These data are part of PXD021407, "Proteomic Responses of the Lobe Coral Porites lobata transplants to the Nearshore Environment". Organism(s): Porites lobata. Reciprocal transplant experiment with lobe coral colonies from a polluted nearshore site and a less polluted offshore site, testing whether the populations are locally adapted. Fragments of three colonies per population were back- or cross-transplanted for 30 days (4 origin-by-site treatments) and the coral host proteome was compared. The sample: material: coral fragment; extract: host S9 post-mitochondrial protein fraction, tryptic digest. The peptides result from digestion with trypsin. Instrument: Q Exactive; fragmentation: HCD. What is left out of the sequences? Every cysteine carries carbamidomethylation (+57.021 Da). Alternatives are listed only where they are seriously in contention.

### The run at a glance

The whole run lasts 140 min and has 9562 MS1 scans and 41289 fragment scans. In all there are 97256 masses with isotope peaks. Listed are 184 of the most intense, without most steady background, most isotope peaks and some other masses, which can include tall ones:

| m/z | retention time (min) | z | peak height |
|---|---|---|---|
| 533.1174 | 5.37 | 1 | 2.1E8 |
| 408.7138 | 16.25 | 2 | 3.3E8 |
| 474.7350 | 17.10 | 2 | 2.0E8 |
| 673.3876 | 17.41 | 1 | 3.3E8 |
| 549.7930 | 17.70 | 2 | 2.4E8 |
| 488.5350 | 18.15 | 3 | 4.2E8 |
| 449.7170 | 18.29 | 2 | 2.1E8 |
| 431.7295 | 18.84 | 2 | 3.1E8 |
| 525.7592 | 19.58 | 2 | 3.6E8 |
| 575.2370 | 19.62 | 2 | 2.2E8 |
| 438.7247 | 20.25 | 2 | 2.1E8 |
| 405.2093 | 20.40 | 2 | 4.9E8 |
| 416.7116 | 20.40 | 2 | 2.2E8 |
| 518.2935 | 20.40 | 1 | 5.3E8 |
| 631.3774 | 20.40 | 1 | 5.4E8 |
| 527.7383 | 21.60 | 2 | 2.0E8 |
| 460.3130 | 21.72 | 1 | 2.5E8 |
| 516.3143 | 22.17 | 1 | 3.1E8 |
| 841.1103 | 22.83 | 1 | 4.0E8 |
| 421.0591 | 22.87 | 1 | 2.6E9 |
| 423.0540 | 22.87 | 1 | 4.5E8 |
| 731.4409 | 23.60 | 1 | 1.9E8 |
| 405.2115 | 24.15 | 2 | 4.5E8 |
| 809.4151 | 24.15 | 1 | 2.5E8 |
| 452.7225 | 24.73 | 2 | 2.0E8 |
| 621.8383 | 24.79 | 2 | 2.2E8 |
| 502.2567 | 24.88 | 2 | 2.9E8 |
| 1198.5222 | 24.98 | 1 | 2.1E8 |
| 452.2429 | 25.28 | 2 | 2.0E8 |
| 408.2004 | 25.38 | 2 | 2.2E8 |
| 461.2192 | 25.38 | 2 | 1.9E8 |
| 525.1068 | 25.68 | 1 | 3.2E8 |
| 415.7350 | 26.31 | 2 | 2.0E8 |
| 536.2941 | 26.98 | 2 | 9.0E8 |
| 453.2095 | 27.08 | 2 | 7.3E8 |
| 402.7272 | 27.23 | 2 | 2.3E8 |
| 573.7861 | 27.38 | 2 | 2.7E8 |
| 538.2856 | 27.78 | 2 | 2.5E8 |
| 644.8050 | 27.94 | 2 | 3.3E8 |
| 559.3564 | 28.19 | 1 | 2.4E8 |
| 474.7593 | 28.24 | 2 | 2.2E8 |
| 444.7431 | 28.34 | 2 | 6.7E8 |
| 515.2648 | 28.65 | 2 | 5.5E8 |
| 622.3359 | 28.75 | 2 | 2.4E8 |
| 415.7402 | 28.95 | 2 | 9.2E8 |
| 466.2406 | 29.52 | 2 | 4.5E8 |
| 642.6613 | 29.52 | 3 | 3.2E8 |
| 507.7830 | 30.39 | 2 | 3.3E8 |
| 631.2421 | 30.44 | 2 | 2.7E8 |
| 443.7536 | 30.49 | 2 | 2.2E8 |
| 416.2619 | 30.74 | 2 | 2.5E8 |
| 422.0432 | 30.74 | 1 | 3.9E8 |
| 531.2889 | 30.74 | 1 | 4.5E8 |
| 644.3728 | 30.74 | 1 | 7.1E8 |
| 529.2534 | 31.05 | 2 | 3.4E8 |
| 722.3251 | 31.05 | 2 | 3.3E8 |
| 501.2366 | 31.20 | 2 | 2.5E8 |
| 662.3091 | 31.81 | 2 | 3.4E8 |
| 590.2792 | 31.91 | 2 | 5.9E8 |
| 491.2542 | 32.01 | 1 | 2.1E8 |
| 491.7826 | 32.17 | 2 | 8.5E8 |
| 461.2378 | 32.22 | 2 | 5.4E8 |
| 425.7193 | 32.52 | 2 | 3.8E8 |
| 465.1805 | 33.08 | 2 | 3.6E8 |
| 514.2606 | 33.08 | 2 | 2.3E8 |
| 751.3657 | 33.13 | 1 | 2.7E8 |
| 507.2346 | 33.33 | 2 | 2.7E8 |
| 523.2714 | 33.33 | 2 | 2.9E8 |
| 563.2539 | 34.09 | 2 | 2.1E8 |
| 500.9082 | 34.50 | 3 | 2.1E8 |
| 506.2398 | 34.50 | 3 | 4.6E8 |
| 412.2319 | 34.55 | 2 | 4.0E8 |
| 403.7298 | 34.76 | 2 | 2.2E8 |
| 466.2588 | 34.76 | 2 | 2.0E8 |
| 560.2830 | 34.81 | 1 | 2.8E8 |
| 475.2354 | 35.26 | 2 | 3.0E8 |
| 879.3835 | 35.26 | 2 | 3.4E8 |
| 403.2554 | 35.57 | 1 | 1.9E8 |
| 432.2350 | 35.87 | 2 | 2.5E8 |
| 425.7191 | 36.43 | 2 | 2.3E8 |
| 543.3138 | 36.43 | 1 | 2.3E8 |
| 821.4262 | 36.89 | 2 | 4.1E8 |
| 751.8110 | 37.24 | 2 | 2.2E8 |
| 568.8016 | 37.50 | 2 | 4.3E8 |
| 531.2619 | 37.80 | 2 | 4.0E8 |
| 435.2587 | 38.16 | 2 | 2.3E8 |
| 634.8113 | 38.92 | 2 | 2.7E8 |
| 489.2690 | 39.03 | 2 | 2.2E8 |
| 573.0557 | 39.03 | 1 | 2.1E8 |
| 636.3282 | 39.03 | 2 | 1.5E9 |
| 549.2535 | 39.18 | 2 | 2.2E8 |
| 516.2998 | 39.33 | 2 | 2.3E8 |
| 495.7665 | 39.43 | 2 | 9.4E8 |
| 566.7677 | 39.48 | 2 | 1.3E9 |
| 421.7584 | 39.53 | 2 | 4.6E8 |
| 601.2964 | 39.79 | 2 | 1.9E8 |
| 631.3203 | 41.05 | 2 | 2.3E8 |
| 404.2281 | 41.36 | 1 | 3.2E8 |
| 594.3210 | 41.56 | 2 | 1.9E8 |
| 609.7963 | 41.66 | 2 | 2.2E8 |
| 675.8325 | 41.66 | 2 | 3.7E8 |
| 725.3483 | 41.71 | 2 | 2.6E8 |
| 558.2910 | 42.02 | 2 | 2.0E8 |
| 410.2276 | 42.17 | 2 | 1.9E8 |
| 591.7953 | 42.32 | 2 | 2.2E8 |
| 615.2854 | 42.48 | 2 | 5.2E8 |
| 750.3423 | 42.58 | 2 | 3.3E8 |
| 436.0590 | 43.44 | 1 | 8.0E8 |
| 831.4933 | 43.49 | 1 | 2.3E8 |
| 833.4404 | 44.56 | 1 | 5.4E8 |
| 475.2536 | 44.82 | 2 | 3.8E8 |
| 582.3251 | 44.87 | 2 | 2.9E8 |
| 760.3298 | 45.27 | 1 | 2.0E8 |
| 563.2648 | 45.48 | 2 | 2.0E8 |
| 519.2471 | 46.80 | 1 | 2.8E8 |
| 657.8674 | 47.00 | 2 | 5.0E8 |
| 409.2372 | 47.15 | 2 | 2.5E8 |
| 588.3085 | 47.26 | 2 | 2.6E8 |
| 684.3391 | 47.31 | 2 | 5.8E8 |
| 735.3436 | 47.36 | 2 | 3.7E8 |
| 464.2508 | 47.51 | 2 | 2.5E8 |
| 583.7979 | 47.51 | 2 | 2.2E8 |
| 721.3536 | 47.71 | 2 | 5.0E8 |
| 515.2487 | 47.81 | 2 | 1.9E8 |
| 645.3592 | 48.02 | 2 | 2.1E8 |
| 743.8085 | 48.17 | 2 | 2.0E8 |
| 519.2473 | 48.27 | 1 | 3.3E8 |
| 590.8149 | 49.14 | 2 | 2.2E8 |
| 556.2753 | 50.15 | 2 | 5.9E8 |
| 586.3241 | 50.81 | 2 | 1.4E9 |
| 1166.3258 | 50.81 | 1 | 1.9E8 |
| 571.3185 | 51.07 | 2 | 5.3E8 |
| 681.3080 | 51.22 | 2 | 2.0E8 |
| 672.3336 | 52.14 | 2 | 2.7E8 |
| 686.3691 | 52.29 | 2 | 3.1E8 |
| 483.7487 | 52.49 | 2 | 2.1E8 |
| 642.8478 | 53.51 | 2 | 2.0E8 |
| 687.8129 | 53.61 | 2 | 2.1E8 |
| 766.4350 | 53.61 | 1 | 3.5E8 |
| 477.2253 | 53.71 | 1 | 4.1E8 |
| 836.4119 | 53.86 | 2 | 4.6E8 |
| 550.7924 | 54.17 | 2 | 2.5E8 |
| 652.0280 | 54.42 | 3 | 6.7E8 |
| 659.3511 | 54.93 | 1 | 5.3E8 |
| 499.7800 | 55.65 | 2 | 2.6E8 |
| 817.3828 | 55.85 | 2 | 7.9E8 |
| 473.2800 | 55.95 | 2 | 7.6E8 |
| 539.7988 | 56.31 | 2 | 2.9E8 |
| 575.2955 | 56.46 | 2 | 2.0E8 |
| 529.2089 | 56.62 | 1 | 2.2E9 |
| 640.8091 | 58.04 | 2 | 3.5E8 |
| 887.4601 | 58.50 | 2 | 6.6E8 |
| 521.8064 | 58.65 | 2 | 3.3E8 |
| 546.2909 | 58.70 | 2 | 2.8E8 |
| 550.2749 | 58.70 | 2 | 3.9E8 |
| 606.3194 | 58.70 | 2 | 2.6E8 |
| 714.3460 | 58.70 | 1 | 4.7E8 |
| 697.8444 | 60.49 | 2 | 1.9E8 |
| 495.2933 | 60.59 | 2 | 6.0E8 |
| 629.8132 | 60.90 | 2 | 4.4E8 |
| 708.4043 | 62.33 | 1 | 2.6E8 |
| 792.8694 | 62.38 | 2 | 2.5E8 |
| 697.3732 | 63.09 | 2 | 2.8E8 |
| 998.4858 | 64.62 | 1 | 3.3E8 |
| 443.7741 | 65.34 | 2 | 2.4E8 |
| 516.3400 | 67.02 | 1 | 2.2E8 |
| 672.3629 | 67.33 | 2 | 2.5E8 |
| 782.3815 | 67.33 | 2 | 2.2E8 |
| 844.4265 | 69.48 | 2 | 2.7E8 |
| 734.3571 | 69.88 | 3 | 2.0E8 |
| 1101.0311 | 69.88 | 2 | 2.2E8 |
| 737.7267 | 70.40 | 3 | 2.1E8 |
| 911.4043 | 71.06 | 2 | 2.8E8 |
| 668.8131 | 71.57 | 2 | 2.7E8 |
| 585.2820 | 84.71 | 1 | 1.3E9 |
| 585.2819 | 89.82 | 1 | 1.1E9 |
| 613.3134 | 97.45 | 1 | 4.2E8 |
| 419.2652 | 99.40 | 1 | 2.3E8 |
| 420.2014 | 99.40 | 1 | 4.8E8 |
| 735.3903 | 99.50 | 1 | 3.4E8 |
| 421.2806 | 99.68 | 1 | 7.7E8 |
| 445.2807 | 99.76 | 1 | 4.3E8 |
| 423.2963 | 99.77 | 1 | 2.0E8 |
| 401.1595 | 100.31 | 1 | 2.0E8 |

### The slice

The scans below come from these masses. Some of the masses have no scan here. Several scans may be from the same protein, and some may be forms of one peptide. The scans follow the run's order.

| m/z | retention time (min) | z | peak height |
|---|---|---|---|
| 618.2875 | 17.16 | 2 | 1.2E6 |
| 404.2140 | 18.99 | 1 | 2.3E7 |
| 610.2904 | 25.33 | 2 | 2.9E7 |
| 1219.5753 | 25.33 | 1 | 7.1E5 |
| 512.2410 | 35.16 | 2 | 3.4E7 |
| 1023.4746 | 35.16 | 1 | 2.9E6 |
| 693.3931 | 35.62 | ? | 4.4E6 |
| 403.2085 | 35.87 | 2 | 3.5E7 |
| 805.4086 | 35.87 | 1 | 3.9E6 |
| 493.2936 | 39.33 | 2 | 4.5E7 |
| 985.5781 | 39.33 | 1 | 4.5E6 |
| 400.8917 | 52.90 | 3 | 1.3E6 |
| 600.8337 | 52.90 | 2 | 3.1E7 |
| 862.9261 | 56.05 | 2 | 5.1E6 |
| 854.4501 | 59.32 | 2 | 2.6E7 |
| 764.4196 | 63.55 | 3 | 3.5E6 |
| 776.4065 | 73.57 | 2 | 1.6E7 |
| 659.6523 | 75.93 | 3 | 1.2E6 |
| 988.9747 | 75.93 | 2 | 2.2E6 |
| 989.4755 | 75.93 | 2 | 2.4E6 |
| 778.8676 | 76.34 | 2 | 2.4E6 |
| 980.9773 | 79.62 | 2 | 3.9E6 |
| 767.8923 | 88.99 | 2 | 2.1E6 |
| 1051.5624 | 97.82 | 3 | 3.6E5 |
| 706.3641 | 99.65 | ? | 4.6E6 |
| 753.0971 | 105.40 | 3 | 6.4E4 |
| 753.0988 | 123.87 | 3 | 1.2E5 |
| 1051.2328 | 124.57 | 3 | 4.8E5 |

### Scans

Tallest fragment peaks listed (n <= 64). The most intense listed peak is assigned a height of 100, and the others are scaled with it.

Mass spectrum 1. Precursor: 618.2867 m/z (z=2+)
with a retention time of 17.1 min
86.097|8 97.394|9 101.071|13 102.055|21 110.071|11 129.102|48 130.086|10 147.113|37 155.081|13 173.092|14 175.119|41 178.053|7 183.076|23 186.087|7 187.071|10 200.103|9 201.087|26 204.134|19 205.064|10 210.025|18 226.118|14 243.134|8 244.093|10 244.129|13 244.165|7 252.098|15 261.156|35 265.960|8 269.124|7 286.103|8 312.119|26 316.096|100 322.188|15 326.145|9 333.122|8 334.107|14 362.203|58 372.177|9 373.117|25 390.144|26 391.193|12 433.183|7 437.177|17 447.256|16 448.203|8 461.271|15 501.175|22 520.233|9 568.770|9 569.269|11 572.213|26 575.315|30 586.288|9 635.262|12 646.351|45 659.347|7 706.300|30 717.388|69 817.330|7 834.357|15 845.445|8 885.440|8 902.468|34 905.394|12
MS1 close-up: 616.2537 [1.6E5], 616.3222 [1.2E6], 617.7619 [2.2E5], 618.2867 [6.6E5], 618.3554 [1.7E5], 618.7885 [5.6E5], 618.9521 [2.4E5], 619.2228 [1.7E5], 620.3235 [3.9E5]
Assignment: EGM(ox)GQAANVTNK, high, 99%
Protein: Urease (PLOB_00039705, A0ABN8MXF7)
Annotation: 147.113 = y1, 261.156 = y2, 362.203 = y3, 461.271 = y4, 575.315 = y5, 646.351 = y6, 717.388 = y7, 845.445 = y8, 902.468 = y9, 187.071 = b2, 334.107 = b3, 129.102 = y1-H2O, 130.086 = y1-NH3, 244.129 = y2-NH3, 885.440 = y9-NH3, 316.096 = b3-H2O, 373.117 = b4-H2O, 501.175 = b5-H2O, 572.213 = b6-H2O, 102.055 = a1, 586.288 = precursor-CH4SO(2+), 186.087 = internal-GQ, 200.103 = internal-QA, 205.064 = internal-GM(ox), 333.122 = internal-M(ox)GQ, 390.144 = internal-GM(ox)GQ, 101.071 = Q immonium

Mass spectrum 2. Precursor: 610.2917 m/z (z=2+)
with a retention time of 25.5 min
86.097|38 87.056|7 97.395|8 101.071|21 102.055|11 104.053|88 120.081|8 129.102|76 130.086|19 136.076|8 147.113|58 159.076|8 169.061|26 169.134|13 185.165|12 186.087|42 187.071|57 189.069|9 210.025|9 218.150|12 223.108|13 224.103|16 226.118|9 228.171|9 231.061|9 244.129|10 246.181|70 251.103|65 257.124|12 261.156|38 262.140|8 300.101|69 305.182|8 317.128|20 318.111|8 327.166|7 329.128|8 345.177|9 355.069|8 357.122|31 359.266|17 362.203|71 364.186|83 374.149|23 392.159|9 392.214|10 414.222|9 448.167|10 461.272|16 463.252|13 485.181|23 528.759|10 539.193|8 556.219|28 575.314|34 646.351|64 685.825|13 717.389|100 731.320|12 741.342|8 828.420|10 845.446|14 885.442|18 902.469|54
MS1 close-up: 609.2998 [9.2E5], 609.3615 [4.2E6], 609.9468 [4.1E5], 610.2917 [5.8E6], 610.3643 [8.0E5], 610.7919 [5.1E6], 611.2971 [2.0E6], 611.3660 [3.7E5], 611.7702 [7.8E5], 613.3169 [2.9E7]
Compared with scan 1, this peptide measures about 15.99 Da lighter. Shared peaks include scan 1's y2, y3, y4, y5, y6, y7, y8 and y9. Shifted by that mass: that scan's b3 to 318.111.
Assignment: EGMGQAANVTNK, high, 99%
Protein: Urease (PLOB_00039705, A0ABN8MXF7)
Annotation: 147.113 = y1, 261.156 = y2, 362.203 = y3, 461.272 = y4, 575.314 = y5, 646.351 = y6, 717.389 = y7, 845.446 = y8, 902.469 = y9, 187.071 = b2, 318.111 = b3, 129.102 = y1-H2O, 130.086 = y1-NH3, 244.129 = y2-NH3, 345.177 = y3-NH3, 828.420 = y8-NH3, 414.222 = y8-H2O(2+), 885.442 = y9-NH3, 169.061 = b2-H2O, 300.101 = b3-H2O, 357.122 = b4-H2O, 485.181 = b5-H2O, 556.219 = b6-H2O, 102.055 = a1, 159.076 = a2, 186.087 = internal-GQ, 189.069 = internal-GM, 257.124 = internal-GQA, 317.128 = internal-MGQ, 374.149 = internal-GMGQ, 87.056 = N immonium, 101.071 = Q immonium, 104.053 = M immonium

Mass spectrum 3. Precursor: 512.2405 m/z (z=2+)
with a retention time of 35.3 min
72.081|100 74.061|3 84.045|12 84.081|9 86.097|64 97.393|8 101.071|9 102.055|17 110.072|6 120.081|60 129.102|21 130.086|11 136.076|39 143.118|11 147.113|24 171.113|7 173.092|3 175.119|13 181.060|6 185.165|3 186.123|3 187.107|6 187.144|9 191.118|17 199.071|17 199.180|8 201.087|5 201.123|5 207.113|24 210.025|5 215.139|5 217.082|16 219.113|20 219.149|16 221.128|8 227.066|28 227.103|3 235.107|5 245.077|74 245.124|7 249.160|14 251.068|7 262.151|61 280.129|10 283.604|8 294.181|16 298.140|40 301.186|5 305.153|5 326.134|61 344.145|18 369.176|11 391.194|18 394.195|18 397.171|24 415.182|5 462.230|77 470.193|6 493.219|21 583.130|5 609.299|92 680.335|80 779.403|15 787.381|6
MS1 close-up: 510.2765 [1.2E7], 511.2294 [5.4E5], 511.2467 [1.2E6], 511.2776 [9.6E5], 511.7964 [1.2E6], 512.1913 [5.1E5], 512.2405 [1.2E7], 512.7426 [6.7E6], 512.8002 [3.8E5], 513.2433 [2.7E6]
Assignment: EDVAFAESR, high, 99%
Protein: Urease (PLOB_00039705, A0ABN8MXF7)
Annotation: 175.119 = y1, 262.151 = y2, 391.194 = y3, 462.230 = y4, 609.299 = y5, 305.153 = y5(2+), 680.335 = y6, 779.403 = y7, 245.077 = b2, 344.145 = b3, 415.182 = b4, 245.124 = y2-NH3, 227.066 = b2-H2O, 326.134 = b3-H2O, 397.171 = b4-H2O, 102.055 = a1, 217.082 = a2, 143.118 = internal-VA-CO, 171.113 = internal-VA, 173.092 = internal-AE-CO, 191.118 = internal-AF-CO, 201.087 = internal-AE, 219.113 = internal-AF, 72.081 = V immonium, 84.045 = E-H2O immonium, 120.081 = F immonium

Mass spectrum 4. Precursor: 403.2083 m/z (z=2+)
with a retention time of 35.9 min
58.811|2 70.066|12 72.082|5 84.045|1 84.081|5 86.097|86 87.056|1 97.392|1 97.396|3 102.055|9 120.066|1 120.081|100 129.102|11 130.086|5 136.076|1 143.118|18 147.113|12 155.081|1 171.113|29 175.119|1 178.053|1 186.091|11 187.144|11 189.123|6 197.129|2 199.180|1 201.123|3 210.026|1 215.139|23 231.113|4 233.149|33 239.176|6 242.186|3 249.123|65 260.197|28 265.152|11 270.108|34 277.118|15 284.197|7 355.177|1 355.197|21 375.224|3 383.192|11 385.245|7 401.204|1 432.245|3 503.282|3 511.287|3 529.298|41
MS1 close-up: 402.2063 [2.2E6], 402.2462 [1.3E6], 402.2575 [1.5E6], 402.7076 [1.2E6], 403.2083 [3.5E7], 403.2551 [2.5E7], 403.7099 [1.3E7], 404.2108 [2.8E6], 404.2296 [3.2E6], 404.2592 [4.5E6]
Assignment: FEPGDIK, fairly high, 85%
Protein: Urease (PLOB_00039705, A0ABN8MXF7)
Annotation: 147.113 = y1, 260.197 = y2, 375.224 = y3, 432.245 = y4, 529.298 = y5, 265.152 = y5(2+), 277.118 = b2, 129.102 = y1-H2O, 130.086 = y1-NH3, 242.186 = y2-H2O, 511.287 = y5-H2O, 249.123 = a2, 155.081 = internal-PG, 270.108 = internal-PGD, 383.192 = internal-PGDI, 70.066 = P immonium, 84.045 = E-H2O immonium, 84.081 = K-NH3 immonium, 86.097 = L/I immonium, 102.055 = E immonium, 120.081 = F immonium

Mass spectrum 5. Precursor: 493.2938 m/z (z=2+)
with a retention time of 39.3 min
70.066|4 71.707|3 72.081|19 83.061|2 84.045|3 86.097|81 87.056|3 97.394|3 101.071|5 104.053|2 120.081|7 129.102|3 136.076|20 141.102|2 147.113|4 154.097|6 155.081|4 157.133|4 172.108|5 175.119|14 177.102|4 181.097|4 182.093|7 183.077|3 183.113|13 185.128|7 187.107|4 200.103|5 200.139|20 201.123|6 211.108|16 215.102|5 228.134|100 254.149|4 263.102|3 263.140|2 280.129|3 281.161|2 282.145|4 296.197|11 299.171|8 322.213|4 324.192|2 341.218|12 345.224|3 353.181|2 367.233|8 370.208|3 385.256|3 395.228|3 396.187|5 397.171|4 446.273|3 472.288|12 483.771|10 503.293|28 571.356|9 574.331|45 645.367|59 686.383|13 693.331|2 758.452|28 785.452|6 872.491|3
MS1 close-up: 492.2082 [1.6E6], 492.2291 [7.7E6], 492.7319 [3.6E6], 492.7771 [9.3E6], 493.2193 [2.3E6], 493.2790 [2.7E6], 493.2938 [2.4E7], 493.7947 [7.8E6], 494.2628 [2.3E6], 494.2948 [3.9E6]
Assignment: LNIAAGTAVR, high, 99%
Protein: Urease (PLOB_00039705, A0ABN8MXF7)
Annotation: 175.119 = y1, 345.224 = y3, 446.273 = y4, 503.293 = y5, 574.331 = y6, 645.367 = y7, 758.452 = y8, 872.491 = y9, 228.134 = b2, 341.218 = b3, 211.108 = b2-NH3, 324.192 = b3-NH3, 395.228 = b4-NH3, 200.139 = a2, 157.133 = internal-IA-CO, 185.128 = internal-IA, 200.103 = internal-AAG, 299.171 = internal-NIA, 370.208 = internal-NIAA, 72.081 = V immonium, 86.097 = L/I immonium, 87.056 = N immonium

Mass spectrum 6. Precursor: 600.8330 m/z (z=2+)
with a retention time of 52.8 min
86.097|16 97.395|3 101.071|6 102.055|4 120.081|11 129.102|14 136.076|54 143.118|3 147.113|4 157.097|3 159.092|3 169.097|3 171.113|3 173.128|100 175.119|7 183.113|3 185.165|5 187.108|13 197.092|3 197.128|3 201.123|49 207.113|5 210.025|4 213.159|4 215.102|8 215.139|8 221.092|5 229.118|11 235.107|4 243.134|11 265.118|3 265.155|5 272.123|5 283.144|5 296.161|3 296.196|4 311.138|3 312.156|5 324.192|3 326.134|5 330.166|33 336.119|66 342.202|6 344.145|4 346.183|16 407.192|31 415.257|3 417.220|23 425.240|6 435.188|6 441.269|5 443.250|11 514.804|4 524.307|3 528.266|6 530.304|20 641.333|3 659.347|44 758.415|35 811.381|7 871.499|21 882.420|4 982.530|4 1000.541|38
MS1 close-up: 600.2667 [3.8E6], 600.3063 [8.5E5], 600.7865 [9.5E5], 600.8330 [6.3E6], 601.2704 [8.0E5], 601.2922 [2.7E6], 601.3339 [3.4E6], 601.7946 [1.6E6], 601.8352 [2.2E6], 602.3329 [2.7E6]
Assignment: TVELVEIAGNR, high, 99%
Protein: Urease (PLOB_00039705, A0ABN8MXF7)
Annotation: 175.119 = y1, 346.183 = y3, 417.220 = y4, 530.304 = y5, 659.347 = y6, 758.415 = y7, 871.499 = y8, 1000.541 = y9, 201.123 = b2, 330.166 = b3, 443.250 = b4, 641.333 = y6-H2O, 982.530 = y9-H2O, 183.113 = b2-H2O, 312.156 = b3-H2O, 425.240 = b4-H2O, 524.307 = b5-H2O, 173.128 = a2, 415.257 = a4, 185.165 = internal-LV-CO, 213.159 = internal-LV, 215.139 = internal-EL-CO, 229.118 = internal-VE, 243.134 = internal-EL, 324.192 = internal-VEL-H2O, 342.202 = internal-VEL, 441.269 = internal-VELV, 86.097 = L/I immonium, 102.055 = E immonium

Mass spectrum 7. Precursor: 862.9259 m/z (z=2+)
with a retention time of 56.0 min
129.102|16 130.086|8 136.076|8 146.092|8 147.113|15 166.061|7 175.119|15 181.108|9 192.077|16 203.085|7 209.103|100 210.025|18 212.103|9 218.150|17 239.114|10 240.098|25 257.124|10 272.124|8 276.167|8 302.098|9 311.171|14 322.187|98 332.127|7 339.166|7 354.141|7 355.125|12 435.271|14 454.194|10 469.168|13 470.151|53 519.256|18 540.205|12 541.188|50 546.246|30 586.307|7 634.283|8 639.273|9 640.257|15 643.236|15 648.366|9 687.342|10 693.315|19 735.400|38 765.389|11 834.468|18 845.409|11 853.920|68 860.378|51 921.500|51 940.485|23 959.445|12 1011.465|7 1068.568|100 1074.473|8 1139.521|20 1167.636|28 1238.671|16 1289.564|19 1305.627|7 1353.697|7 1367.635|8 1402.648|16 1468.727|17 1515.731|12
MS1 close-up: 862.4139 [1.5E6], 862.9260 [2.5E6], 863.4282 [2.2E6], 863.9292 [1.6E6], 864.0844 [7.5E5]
Assignment: QQDDAVFSVSSATITR, high, 99%
Protein: Urease (PLOB_00039705, A0ABN8MXF7)
Annotation: 175.119 = y1, 276.167 = y2, 648.366 = y6, 735.400 = y7, 834.468 = y8, 921.500 = y9, 1068.568 = y10, 1167.636 = y11, 1238.671 = y12, 1353.697 = y13, 1468.727 = y14, 257.124 = b2, 239.114 = b2-H2O, 240.098 = b2-NH3, 354.141 = b3-H2O, 355.125 = b3-NH3, 469.168 = b4-H2O, 470.151 = b4-NH3, 540.205 = b5-H2O, 541.188 = b5-NH3, 639.273 = b6-H2O, 640.257 = b6-NH3, 853.920 = precursor-H2O(2+), 302.098 = internal-DDA

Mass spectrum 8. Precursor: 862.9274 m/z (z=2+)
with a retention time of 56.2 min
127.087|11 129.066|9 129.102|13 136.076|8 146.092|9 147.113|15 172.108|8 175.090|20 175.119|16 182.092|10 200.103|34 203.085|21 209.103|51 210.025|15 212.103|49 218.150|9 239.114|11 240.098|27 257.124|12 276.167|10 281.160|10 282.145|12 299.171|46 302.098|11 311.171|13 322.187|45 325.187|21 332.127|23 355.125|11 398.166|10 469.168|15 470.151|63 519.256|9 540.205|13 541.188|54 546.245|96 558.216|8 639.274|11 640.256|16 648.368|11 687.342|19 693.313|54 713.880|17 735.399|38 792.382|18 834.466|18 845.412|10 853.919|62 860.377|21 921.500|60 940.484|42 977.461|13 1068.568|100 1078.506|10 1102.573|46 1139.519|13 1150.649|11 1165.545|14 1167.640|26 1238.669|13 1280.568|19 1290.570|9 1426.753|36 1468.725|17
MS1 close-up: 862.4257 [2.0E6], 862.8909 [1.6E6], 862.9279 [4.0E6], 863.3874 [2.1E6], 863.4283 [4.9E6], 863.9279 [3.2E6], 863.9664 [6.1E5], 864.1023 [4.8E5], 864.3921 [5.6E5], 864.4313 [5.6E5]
Same precursor as scan 7 and at about the same time. Shared peaks include that scan's y6, y7, y8, y9, y10, y11, y12 and y14.
Assignment: QQDDAVFSVSSATITR, high, 99%
Protein: Urease (PLOB_00039705, A0ABN8MXF7)
Annotation: 175.119 = y1, 276.167 = y2, 648.368 = y6, 735.399 = y7, 834.466 = y8, 921.500 = y9, 1068.568 = y10, 1167.640 = y11, 1238.669 = y12, 1468.725 = y14, 257.124 = b2, 558.216 = b5, 239.114 = b2-H2O, 240.098 = b2-NH3, 355.125 = b3-NH3, 469.168 = b4-H2O, 470.151 = b4-NH3, 540.205 = b5-H2O, 541.188 = b5-NH3, 639.274 = b6-H2O, 640.256 = b6-NH3, 853.919 = precursor-H2O(2+), 302.098 = internal-DDA

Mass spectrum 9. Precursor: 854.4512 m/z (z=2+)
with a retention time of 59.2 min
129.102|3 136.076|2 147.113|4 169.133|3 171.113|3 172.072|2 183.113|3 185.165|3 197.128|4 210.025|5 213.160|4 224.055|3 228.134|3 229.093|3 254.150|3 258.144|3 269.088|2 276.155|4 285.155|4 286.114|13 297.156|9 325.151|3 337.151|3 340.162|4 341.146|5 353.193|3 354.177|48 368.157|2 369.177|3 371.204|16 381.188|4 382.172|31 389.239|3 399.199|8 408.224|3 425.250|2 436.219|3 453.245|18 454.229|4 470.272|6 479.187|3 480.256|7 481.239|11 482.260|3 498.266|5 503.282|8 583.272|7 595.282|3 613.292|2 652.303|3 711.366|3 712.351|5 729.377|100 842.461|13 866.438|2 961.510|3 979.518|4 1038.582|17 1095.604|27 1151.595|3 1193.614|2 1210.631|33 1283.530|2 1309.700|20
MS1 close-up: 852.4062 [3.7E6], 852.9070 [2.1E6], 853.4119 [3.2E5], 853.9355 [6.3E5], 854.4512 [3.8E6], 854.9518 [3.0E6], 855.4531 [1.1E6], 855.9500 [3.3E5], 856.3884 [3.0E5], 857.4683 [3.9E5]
Assignment: GGNGLVDGPVIPENLEK, high, 99%
Protein: Urease (PLOB_00039705, A0ABN8MXF7)
Annotation: 147.113 = y1, 276.155 = y2, 389.239 = y3, 503.282 = y4, 729.377 = y6, 842.461 = y7, 1038.582 = y9, 1095.604 = y10, 1210.631 = y11, 1309.700 = y12, 229.093 = b3, 286.114 = b4, 399.199 = b5, 498.266 = b6, 613.292 = b7, 866.438 = b10, 979.518 = b11, 129.102 = y1-H2O, 258.144 = y2-H2O, 711.366 = y6-H2O, 712.351 = y6-NH3, 1193.614 = y11-NH3, 269.088 = b4-NH3, 381.188 = b5-H2O, 382.172 = b5-NH3, 480.256 = b6-H2O, 481.239 = b6-NH3, 595.282 = b7-H2O, 652.303 = b8-H2O, 961.510 = b11-H2O, 371.204 = a5, 470.272 = a6, 169.133 = internal-PV-CO, 171.113 = internal-GL, 172.072 = internal-GN, 185.165 = internal-LV-CO, 197.128 = internal-PV, 213.160 = internal-LV, 228.134 = internal-NL, 254.150 = internal-GPV, 285.155 = internal-NGL, 341.146 = internal-PEN, 369.177 = internal-VDGP, 454.229 = internal-IPEN, 583.272 = internal-PENLE

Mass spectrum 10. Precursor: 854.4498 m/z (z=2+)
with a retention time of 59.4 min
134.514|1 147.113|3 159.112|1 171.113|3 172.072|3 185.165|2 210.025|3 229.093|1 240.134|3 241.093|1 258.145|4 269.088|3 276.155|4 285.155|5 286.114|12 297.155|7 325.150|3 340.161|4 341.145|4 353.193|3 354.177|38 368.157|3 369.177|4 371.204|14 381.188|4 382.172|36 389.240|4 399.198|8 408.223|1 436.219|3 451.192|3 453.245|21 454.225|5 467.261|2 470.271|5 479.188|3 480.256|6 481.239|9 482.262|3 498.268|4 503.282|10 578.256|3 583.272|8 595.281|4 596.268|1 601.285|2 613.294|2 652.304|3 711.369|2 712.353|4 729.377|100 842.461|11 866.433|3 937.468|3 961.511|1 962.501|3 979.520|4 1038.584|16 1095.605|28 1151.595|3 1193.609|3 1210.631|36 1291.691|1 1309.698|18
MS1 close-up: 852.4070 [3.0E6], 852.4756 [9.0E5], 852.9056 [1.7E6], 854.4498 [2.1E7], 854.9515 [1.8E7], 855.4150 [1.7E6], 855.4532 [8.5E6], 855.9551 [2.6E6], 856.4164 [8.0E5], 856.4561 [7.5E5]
The same precursor as scan 9 and at about the same time. Recurring here: that scan's y3, y4, y6, y7, y9, y10, y11 and y12.
Assignment: GGNGLVDGPVIPENLEK, high, 99%
Protein: Urease (PLOB_00039705, A0ABN8MXF7)
Annotation: 147.113 = y1, 276.155 = y2, 389.240 = y3, 503.282 = y4, 729.377 = y6, 842.461 = y7, 1038.584 = y9, 1095.605 = y10, 1210.631 = y11, 1309.698 = y12, 229.093 = b3, 286.114 = b4, 399.198 = b5, 498.268 = b6, 613.294 = b7, 866.433 = b10, 979.520 = b11, 258.145 = y2-H2O, 711.369 = y6-H2O, 712.353 = y6-NH3, 1193.609 = y11-NH3, 1291.691 = y12-H2O, 269.088 = b4-NH3, 381.188 = b5-H2O, 382.172 = b5-NH3, 480.256 = b6-H2O, 481.239 = b6-NH3, 595.281 = b7-H2O, 596.268 = b7-NH3, 652.304 = b8-H2O, 961.511 = b11-H2O, 962.501 = b11-NH3, 371.204 = a5, 470.271 = a6, 171.113 = internal-GL, 172.072 = internal-GN, 285.155 = internal-NGL, 341.145 = internal-PEN, 369.177 = internal-VDGP, 583.272 = internal-PENLE

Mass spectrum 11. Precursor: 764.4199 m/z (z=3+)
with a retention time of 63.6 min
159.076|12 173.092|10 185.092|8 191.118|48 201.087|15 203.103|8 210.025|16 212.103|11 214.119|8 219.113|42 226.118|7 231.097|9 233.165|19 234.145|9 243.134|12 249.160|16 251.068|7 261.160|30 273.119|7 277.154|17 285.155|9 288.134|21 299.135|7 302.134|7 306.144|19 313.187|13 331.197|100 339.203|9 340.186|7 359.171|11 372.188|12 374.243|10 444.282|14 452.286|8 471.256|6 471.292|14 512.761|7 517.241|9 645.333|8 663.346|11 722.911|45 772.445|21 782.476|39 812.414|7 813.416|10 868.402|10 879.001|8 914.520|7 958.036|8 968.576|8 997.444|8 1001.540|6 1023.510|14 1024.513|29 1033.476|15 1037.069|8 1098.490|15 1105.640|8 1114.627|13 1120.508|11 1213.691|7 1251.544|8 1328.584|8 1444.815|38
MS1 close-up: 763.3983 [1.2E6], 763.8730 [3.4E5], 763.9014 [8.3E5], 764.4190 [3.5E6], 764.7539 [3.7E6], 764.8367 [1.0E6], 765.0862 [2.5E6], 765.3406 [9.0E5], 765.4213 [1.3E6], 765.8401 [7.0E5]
Assignment: FASASANVVPLEHSVPGAIIPSK, high, 99%
Protein: Urease (PLOB_00039705, A0ABN8MXF7)
Annotation: 234.145 = y2, 331.197 = y3, 444.282 = y4, 782.476 = y8, 968.576 = y10, 1105.640 = y11, 1444.815 = y14, 722.911 = y14(2+), 772.445 = y15(2+), 879.001 = y17(2+), 914.520 = y18(2+), 958.036 = y19(2+), 1037.069 = y21(2+), 219.113 = b2, 306.144 = b3, 313.187 = y3-H2O, 288.134 = b3-H2O, 359.171 = b4-H2O, 517.241 = b6-H2O, 191.118 = a2, 159.076 = internal-AS, 185.092 = internal-PS, 214.119 = internal-NV, 226.118 = internal-PGA, 243.134 = internal-LE, 273.119 = internal-SAN, 285.155 = internal-ANV, 339.203 = internal-PGAI, 340.186 = internal-PLE, 372.188 = internal-SANV, 452.286 = internal-PGAII, 663.346 = internal-PLEHSV

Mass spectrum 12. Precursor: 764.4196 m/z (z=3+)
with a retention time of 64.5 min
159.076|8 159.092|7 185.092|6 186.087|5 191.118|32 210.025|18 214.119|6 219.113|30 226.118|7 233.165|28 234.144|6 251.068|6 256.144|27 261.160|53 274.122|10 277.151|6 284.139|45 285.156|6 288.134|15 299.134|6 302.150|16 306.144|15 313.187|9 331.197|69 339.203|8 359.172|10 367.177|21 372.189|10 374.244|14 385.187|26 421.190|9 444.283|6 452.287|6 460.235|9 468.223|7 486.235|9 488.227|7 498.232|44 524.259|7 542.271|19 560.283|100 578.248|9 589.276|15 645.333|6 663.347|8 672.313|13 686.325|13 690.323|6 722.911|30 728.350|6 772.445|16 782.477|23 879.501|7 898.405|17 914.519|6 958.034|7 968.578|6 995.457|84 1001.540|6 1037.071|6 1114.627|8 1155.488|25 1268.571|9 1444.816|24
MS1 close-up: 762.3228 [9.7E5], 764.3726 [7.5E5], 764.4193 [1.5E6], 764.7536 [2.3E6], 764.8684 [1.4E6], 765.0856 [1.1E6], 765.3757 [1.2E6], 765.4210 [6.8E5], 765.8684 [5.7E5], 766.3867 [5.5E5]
Same precursor as scan 11. Shared peaks include scan 11's y8, y10, y14, y14(2+), y15(2+), y18(2+), y19(2+) and y21(2+).
Assignment: FASASANVVPLEHSVPGAIIPSK, high, 99%
Protein: Urease (PLOB_00039705, A0ABN8MXF7)
Annotation: 234.144 = y2, 331.197 = y3, 444.283 = y4, 782.477 = y8, 968.578 = y10, 1444.816 = y14, 722.911 = y14(2+), 772.445 = y15(2+), 914.519 = y18(2+), 958.034 = y19(2+), 1037.071 = y21(2+), 219.113 = b2, 306.144 = b3, 313.187 = y3-H2O, 288.134 = b3-H2O, 359.172 = b4-H2O, 191.118 = a2, 226.118 = internal-PGA, 285.156 = internal-ANV, 339.203 = internal-PGAI, 372.189 = internal-SANV, 452.287 = internal-PGAII, 663.347 = internal-PLEHSV

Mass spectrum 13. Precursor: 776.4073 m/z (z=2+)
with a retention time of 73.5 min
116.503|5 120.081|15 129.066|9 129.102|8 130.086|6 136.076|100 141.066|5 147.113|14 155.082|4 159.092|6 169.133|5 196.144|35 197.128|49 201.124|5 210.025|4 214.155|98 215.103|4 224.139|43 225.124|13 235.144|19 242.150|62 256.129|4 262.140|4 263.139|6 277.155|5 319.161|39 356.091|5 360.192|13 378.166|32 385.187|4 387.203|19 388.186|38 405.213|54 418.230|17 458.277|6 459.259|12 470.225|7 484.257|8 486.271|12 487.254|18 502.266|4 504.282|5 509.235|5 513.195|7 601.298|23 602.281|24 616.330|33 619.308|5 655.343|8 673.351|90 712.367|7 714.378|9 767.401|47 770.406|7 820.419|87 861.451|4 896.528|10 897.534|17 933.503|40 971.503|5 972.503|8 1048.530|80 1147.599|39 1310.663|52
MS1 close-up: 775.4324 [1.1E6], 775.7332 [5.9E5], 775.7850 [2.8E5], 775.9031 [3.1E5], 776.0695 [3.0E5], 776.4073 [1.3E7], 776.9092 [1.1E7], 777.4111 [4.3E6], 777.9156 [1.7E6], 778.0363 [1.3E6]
Assignment: QLYVDIFGPTVGDK, high, 99%
Protein: Urease (PLOB_00039705, A0ABN8MXF7)
Annotation: 147.113 = y1, 262.140 = y2, 319.161 = y3, 418.230 = y4, 616.330 = y6, 673.351 = y7, 820.419 = y8, 933.503 = y9, 1048.530 = y10, 1147.599 = y11, 1310.663 = y12, 242.150 = b2, 405.213 = b3, 504.282 = b4, 619.308 = b5, 129.102 = y1-H2O, 130.086 = y1-NH3, 655.343 = y7-H2O, 224.139 = b2-H2O, 225.124 = b2-NH3, 387.203 = b3-H2O, 388.186 = b3-NH3, 486.271 = b4-H2O, 487.254 = b4-NH3, 601.298 = b5-H2O, 602.281 = b5-NH3, 714.378 = b6-H2O, 861.451 = b7-H2O, 214.155 = a2, 767.401 = precursor-H2O(2+), 155.082 = internal-GP, 201.124 = internal-TV, 215.103 = internal-VD, 235.144 = internal-YV-CO, 256.129 = internal-GPT, 263.139 = internal-YV, 277.155 = internal-LY, 378.166 = internal-YVD, 470.225 = internal-PTVGD, 120.081 = F immonium, 136.076 = Y immonium

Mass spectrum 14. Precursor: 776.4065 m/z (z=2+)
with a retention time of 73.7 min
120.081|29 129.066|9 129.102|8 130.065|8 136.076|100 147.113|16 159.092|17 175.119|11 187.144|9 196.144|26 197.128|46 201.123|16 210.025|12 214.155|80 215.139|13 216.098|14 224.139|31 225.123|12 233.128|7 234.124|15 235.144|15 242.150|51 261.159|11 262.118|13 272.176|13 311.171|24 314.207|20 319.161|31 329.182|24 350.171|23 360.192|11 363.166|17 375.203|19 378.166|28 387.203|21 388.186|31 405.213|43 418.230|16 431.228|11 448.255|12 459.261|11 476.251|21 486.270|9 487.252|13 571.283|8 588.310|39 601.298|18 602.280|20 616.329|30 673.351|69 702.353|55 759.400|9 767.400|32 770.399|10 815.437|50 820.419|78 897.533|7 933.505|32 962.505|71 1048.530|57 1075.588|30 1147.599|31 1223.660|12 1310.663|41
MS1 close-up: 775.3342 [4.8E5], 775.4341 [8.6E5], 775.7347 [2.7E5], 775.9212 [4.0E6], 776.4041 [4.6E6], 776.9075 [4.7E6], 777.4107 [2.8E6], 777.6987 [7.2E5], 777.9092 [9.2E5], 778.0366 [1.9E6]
The same precursor as scan 13 and at about the same time. Recurring here: scan 13's y4, y6, y7, y8, y9, y10, y11 and y12.
Assignment: QLYVDIFGPTVGDK, high, 99%
Protein: Urease (PLOB_00039705, A0ABN8MXF7)
Annotation: 147.113 = y1, 319.161 = y3, 418.230 = y4, 616.329 = y6, 673.351 = y7, 820.419 = y8, 933.505 = y9, 1048.530 = y10, 1147.599 = y11, 1310.663 = y12, 242.150 = b2, 405.213 = b3, 129.102 = y1-H2O, 224.139 = b2-H2O, 225.123 = b2-NH3, 387.203 = b3-H2O, 388.186 = b3-NH3, 486.270 = b4-H2O, 487.252 = b4-NH3, 601.298 = b5-H2O, 602.280 = b5-NH3, 214.155 = a2, 767.400 = precursor-H2O(2+), 201.123 = internal-TV, 261.159 = internal-IF, 378.166 = internal-YVD, 120.081 = F immonium, 136.076 = Y immonium

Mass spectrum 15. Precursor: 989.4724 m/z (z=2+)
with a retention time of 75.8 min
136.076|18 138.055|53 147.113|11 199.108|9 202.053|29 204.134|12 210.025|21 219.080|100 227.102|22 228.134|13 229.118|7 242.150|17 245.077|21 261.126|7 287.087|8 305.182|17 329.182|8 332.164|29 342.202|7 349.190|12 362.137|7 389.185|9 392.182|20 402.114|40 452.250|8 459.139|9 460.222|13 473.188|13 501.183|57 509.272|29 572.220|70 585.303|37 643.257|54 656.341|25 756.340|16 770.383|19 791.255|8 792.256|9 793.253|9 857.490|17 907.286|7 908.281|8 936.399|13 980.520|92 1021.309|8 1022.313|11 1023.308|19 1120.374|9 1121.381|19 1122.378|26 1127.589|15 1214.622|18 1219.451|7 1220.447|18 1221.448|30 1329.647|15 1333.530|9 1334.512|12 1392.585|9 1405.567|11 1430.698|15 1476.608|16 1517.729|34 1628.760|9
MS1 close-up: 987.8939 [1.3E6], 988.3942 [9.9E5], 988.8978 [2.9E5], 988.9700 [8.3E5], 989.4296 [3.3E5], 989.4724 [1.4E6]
Assignment: AM(ox)IQSTDSFPLNFGFTGK picked at isotope +1, high, 98%
Protein: Urease (PLOB_00039705, A0ABN8MXF7)
Annotation: 147.113 = y1, 204.134 = y2, 305.182 = y3, 452.250 = y4, 509.272 = y5, 656.341 = y6, 770.383 = y7, 980.520 = y9, 1127.589 = y10, 1214.622 = y11, 1329.647 = y12, 1430.698 = y13, 1517.729 = y14, 219.080 = b2, 332.164 = b3, 460.222 = b4, 1628.760 = y15-NH3, 329.182 = internal-IQS, 389.185 = internal-M(ox)IQ

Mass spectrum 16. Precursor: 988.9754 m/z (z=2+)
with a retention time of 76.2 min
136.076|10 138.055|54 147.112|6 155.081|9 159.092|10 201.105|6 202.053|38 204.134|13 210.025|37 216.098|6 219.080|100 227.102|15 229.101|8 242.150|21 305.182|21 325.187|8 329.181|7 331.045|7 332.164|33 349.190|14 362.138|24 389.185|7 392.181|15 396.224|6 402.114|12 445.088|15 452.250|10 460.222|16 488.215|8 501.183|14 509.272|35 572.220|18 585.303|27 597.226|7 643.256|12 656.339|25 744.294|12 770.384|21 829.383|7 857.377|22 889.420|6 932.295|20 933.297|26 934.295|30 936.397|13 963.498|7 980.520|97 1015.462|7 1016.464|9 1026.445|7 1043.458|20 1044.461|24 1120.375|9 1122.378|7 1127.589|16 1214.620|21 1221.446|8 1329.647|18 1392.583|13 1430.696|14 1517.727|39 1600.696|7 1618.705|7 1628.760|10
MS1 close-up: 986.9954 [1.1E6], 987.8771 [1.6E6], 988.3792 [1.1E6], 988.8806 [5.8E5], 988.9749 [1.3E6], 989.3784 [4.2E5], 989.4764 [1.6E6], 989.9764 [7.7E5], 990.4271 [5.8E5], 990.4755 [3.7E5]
Assignment: AM(ox)IQSTDSFPLNFGFTGK, high, 99%
Protein: Urease (PLOB_00039705, A0ABN8MXF7)
Annotation: 147.112 = y1, 204.134 = y2, 305.182 = y3, 452.250 = y4, 509.272 = y5, 656.339 = y6, 770.384 = y7, 980.520 = y9, 1127.589 = y10, 1214.620 = y11, 1329.647 = y12, 1430.696 = y13, 1517.727 = y14, 219.080 = b2, 332.164 = b3, 460.222 = b4, 963.498 = y9-NH3, 1628.760 = y15-NH3, 155.081 = b2-CH4SO, 396.224 = b4-CH4SO, 216.098 = internal-QS, 242.150 = internal-IQ, 325.187 = internal-PLN, 329.181 = internal-IQS, 389.185 = internal-M(ox)IQ

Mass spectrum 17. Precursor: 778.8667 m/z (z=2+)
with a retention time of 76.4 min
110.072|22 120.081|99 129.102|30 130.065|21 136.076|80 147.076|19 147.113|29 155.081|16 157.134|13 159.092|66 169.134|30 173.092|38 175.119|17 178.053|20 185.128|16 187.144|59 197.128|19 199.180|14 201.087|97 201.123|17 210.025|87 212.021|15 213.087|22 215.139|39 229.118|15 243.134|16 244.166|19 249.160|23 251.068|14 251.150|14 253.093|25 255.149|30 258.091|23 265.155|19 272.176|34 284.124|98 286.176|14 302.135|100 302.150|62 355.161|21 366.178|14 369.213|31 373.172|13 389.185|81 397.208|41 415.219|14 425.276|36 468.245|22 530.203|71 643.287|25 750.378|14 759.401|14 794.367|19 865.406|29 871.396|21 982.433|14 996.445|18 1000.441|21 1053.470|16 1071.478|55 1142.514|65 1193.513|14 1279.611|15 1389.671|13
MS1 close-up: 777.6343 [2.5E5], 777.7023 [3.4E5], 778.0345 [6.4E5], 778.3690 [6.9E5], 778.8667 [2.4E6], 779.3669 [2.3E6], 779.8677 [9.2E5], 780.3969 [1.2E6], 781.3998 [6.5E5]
Assignment: AETIAAEDILHDMGA, high, 99%
Protein: Urease (PLOB_00039705, A0ABN8MXF7)
Annotation: 147.076 = y2, 530.203 = y5, 643.287 = y6, 871.396 = y8, 1000.441 = y9, 1071.478 = y10, 1142.514 = y11, 201.087 = b2, 302.135 = b3, 415.219 = b4, 1279.611 = b12, 982.433 = y9-H2O, 1053.470 = y10-H2O, 284.124 = b3-H2O, 397.208 = b4-H2O, 468.245 = b5-H2O, 173.092 = a2, 286.176 = internal-TIA, 366.178 = internal-LHD, 110.072 = H immonium

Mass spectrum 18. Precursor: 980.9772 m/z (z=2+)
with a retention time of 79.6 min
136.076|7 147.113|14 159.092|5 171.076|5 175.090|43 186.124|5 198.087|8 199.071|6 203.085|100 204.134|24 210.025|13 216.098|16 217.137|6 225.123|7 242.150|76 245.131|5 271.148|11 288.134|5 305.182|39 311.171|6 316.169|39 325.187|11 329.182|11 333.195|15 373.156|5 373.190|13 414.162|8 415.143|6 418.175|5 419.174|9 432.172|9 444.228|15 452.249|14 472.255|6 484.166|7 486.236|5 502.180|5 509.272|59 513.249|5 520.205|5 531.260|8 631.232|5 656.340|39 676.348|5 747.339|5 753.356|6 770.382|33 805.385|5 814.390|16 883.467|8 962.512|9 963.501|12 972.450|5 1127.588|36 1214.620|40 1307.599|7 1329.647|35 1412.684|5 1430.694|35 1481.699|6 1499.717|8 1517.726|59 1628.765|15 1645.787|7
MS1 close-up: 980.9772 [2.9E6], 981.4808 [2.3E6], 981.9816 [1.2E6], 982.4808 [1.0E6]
Compared with scan 16, this peptide measures about 16.00 Da lighter. The peaks in common include that scan's y5, y6, y7, y10, y11, y12, y13 and y14. Shifted by that mass: scan 16's b2 to 203.085, b3 to 316.169, b4 to 444.228.
Assignment: AMIQSTDSFPLNFGFTGK, high, 99%
Protein: Urease (PLOB_00039705, A0ABN8MXF7)
Annotation: 147.113 = y1, 204.134 = y2, 305.182 = y3, 452.249 = y4, 509.272 = y5, 656.340 = y6, 770.382 = y7, 883.467 = y8, 1127.588 = y10, 1214.620 = y11, 1329.647 = y12, 1430.694 = y13, 1517.726 = y14, 1645.787 = y15, 203.085 = b2, 316.169 = b3, 444.228 = b4, 531.260 = b5, 747.339 = b7, 186.124 = y2-H2O, 753.356 = y7-NH3, 962.512 = y9-H2O, 963.501 = y9-NH3, 1412.684 = y13-H2O, 1499.717 = y14-H2O, 1628.765 = y15-NH3, 814.390 = y15-H2O(2+), 513.249 = b5-H2O, 175.090 = a2, 198.087 = internal-QS-H2O, 216.098 = internal-QS, 217.137 = internal-MI-CO, 242.150 = internal-IQ, 245.131 = internal-MI, 311.171 = internal-IQS-H2O, 325.187 = internal-PLN, 329.182 = internal-IQS, 373.190 = internal-MIQ, 432.172 = internal-QSTD, 472.255 = internal-FPLN, 676.348 = internal-PLNFGF

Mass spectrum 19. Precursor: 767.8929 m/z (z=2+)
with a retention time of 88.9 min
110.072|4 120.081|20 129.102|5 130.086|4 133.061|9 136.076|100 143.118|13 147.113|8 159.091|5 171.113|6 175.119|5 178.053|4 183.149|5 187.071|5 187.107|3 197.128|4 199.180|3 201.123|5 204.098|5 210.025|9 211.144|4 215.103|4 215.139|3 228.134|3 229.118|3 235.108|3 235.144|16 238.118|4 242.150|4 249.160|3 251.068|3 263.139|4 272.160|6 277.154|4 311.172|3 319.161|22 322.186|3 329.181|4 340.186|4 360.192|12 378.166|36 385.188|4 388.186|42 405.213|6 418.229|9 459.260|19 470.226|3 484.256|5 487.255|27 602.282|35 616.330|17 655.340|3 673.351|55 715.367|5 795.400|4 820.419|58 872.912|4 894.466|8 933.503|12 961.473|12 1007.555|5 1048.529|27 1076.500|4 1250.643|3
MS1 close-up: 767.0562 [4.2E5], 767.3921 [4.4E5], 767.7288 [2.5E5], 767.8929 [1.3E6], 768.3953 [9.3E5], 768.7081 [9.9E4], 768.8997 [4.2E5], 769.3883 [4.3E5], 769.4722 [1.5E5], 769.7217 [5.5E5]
Relative to scan 14, this peptide measures about 17.03 Da lighter. The peaks in common include that scan's y1, y3, y4, y6, y7, y8, y9 and y10. Shifted by that mass: scan 14's b3 to 388.186.
Assignment: (pyro)-QLYVDIFGPTVGDK, high, 99%
Protein: Urease (PLOB_00039705, A0ABN8MXF7)
Annotation: 147.113 = y1, 319.161 = y3, 418.229 = y4, 616.330 = y6, 673.351 = y7, 820.419 = y8, 933.503 = y9, 1048.529 = y10, 388.186 = b3, 487.255 = b4, 602.282 = b5, 715.367 = b6, 129.102 = y1-H2O, 130.086 = y1-NH3, 655.340 = y7-H2O, 470.226 = b4-NH3, 197.128 = a2, 360.192 = a3, 459.260 = a4, 187.107 = internal-VD-CO, 201.123 = internal-TV, 215.103 = internal-VD, 229.118 = internal-DI, 235.144 = internal-YV-CO, 249.160 = internal-LY-CO, 263.139 = internal-YV, 277.154 = internal-LY, 378.166 = internal-YVD, 120.081 = F immonium, 136.076 = Y immonium

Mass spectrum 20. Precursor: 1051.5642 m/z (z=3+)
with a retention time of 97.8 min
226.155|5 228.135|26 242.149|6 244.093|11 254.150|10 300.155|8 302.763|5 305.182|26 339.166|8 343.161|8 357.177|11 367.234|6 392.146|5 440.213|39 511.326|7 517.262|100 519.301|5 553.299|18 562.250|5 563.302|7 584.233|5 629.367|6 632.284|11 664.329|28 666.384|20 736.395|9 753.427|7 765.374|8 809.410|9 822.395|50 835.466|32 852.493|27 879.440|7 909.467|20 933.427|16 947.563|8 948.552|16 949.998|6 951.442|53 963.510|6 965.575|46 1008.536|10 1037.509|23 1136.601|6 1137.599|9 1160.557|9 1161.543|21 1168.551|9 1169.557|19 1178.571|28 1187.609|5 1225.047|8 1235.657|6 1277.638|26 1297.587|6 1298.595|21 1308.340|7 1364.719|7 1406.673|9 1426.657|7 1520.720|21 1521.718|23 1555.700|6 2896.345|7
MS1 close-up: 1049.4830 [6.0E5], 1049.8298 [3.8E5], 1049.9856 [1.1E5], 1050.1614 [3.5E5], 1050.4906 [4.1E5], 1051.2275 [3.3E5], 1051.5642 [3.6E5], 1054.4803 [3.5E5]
Assignment: QLLGVNQVLPGVGELINEVQVEGTFPDGTK picked at isotope +2, high, 99%
Protein: Urease (PLOB_00039705, A0ABN8MXF7)
Annotation: 305.182 = y3, 517.262 = y5, 664.329 = y6, 765.374 = y7, 822.395 = y8, 951.442 = y9, 1178.571 = y11, 1277.638 = y12, 1406.673 = y13, 1520.720 = y14, 242.149 = b2, 511.326 = b5, 753.427 = b7, 852.493 = b8, 965.575 = b9, 933.427 = y9-H2O, 1160.557 = y11-H2O, 1161.543 = y11-NH3, 736.395 = b7-NH3, 835.466 = b8-NH3, 947.563 = b9-H2O, 948.552 = b9-NH3, 228.135 = internal-QV, 244.093 = internal-NE, 254.150 = internal-PGV, 300.155 = internal-GEL, 339.166 = internal-INE-H2O, 343.161 = internal-NEV, 357.177 = internal-INE, 367.234 = internal-VLPG, 440.213 = internal-PGVGE, 553.299 = internal-PGVGEL, 1521.718 = y14 isotope

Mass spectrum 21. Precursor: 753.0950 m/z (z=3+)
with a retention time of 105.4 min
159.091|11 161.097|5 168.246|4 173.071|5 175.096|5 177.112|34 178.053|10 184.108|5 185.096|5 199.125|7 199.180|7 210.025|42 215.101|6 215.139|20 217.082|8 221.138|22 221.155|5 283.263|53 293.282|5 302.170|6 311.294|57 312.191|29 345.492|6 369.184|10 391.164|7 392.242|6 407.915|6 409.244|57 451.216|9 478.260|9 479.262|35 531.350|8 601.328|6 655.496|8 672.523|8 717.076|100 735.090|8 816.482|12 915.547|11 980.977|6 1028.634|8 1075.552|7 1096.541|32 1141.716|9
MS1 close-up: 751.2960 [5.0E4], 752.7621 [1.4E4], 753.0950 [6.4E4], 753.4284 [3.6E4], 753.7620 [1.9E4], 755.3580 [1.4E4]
Assignment: DTALDTVITNALIVDAVTGIIK picked at isotope +1, fairly high, 85%
Protein: Urease (PLOB_00039705, A0ABN8MXF7)
Annotation: 531.350 = y5, 816.482 = y8, 915.547 = y9, 1028.634 = y10, 1141.716 = y11, 217.082 = b2

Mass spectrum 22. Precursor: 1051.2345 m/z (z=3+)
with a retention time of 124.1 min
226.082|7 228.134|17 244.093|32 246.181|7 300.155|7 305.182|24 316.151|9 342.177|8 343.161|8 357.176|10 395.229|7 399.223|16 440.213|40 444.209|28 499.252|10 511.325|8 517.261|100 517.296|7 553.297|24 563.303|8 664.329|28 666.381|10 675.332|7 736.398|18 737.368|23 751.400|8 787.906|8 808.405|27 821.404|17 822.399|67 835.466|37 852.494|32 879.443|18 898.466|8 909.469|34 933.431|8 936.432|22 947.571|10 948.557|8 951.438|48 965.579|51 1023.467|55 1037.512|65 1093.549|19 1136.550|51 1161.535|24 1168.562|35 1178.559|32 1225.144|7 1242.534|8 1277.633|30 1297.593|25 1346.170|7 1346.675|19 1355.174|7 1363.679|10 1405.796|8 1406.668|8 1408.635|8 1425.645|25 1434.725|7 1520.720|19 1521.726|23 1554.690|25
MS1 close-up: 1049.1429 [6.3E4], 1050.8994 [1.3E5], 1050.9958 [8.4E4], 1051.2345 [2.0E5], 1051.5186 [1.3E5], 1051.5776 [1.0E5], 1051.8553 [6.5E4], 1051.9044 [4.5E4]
Assignment: QLLGVNQVLPGVGELINEVQVEGTFPDGTK picked at isotope +1, fairly high, 90%
Protein: Urease (PLOB_00039705, A0ABN8MXF7)
Annotation: 305.182 = y3, 517.261 = y5, 664.329 = y6, 822.399 = y8, 951.438 = y9, 1178.559 = y11, 1277.633 = y12, 1406.668 = y13, 1520.720 = y14, 1093.549 = y21(2+), 511.325 = b5, 852.494 = b8, 965.579 = b9, 499.252 = y5-H2O, 933.431 = y9-H2O, 1161.535 = y11-NH3, 808.405 = y15-H2O(2+), 395.229 = b4-NH3, 736.398 = b7-NH3, 835.466 = b8-NH3, 947.571 = b9-H2O, 948.557 = b9-NH3, 226.082 = internal-NE-H2O, 228.134 = internal-QV, 244.093 = internal-NE, 300.155 = internal-GEL, 342.177 = internal-VNQ, 343.161 = internal-NEV, 357.176 = internal-INE, 399.223 = internal-VGEL, 440.213 = internal-PGVGE, 553.297 = internal-PGVGEL, 1521.726 = y14 isotope

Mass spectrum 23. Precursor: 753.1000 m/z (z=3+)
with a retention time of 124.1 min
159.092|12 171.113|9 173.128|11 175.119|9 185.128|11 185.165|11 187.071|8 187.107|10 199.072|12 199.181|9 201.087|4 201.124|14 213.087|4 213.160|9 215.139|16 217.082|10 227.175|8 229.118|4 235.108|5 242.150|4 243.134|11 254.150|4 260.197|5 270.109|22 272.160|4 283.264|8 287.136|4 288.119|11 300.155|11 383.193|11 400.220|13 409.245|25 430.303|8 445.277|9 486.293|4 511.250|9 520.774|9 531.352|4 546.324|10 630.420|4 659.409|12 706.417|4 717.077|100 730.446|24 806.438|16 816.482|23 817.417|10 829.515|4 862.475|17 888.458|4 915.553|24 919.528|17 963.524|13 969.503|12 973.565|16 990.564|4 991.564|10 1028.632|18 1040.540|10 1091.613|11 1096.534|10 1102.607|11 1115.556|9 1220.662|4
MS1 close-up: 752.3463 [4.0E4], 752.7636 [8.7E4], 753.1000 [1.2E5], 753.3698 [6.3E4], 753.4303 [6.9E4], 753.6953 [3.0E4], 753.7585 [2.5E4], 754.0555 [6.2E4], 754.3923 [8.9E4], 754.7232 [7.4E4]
Assignment: DTALDTVITNALIVDAVTGIIK picked at isotope +1, fairly high, 90%
Protein: Urease (PLOB_00039705, A0ABN8MXF7)
Annotation: 260.197 = y2, 430.303 = y4, 531.352 = y5, 630.420 = y6, 816.482 = y8, 915.553 = y9, 1028.632 = y10, 217.082 = b2, 288.119 = b3, 1115.556 = b11, 919.528 = y18-H2O(2+), 199.072 = b2-H2O, 270.109 = b3-H2O, 383.193 = b4-H2O, 254.150 = internal-AVT-H2O, 272.160 = internal-AVT, 287.136 = internal-TNA, 300.155 = internal-ALD, 400.220 = internal-ITNA

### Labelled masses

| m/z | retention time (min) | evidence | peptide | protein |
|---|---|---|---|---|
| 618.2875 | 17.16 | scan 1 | EGM(ox)GQAANVTNK | Urease (A0ABN8MXF7) |
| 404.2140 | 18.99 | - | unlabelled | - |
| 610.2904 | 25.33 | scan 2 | EGMGQAANVTNK | Urease (A0ABN8MXF7) |
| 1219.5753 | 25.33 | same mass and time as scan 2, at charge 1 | EGMGQAANVTNK | Urease (A0ABN8MXF7) |
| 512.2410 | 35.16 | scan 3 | EDVAFAESR | Urease (A0ABN8MXF7) |
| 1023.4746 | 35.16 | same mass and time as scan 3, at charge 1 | EDVAFAESR | Urease (A0ABN8MXF7) |
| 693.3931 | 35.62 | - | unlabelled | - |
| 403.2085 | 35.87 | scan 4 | FEPGDIK | Urease (A0ABN8MXF7) |
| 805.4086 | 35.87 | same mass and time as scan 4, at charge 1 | FEPGDIK | Urease (A0ABN8MXF7) |
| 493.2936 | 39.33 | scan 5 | LNIAAGTAVR | Urease (A0ABN8MXF7) |
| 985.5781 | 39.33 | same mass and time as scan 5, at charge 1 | LNIAAGTAVR | Urease (A0ABN8MXF7) |
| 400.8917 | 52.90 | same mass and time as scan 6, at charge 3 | TVELVEIAGNR | Urease (A0ABN8MXF7) |
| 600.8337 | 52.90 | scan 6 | TVELVEIAGNR | Urease (A0ABN8MXF7) |
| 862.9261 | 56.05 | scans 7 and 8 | QQDDAVFSVSSATITR | Urease (A0ABN8MXF7) |
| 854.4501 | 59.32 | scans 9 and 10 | GGNGLVDGPVIPENLEK | Urease (A0ABN8MXF7) |
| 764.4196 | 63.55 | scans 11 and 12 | FASASANVVPLEHSVPGAIIPSK | Urease (A0ABN8MXF7) |
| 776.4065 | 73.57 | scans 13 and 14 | QLYVDIFGPTVGDK | Urease (A0ABN8MXF7) |
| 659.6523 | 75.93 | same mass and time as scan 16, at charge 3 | AM(ox)IQSTDSFPLNFGFTGK | Urease (A0ABN8MXF7) |
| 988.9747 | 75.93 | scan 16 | AM(ox)IQSTDSFPLNFGFTGK | Urease (A0ABN8MXF7) |
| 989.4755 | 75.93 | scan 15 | AM(ox)IQSTDSFPLNFGFTGK picked at isotope +1 | Urease (A0ABN8MXF7) |
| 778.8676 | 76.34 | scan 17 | AETIAAEDILHDMGA | Urease (A0ABN8MXF7) |
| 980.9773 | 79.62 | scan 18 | AMIQSTDSFPLNFGFTGK | Urease (A0ABN8MXF7) |
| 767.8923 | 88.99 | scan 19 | (pyro)-QLYVDIFGPTVGDK | Urease (A0ABN8MXF7) |
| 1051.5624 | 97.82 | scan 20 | QLLGVNQVLPGVGELINEVQVEGTFPDGTK picked at isotope +2 | Urease (A0ABN8MXF7) |
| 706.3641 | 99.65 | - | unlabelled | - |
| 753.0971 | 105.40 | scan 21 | DTALDTVITNALIVDAVTGIIK picked at isotope +1 | Urease (A0ABN8MXF7) |
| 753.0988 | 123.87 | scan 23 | DTALDTVITNALIVDAVTGIIK picked at isotope +1 | Urease (A0ABN8MXF7) |
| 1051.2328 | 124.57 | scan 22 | QLLGVNQVLPGVGELINEVQVEGTFPDGTK picked at isotope +1 | Urease (A0ABN8MXF7) |

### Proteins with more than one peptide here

- Scans 1, 2, 3, 4, 5, 6, 7, 8, 9, 10, 11, 12, 13, 14, 15, 16, 17, 18, 19, 20, 21, 22 and 23: 13 peptides of Urease (PLOB_00039705, A0ABN8MXF7). These scans cover residues 62-91, 123-145, 196-223, 227-243, 257-286, 319-352, 450-467, 603-611 and 614-628 of its 849 residues.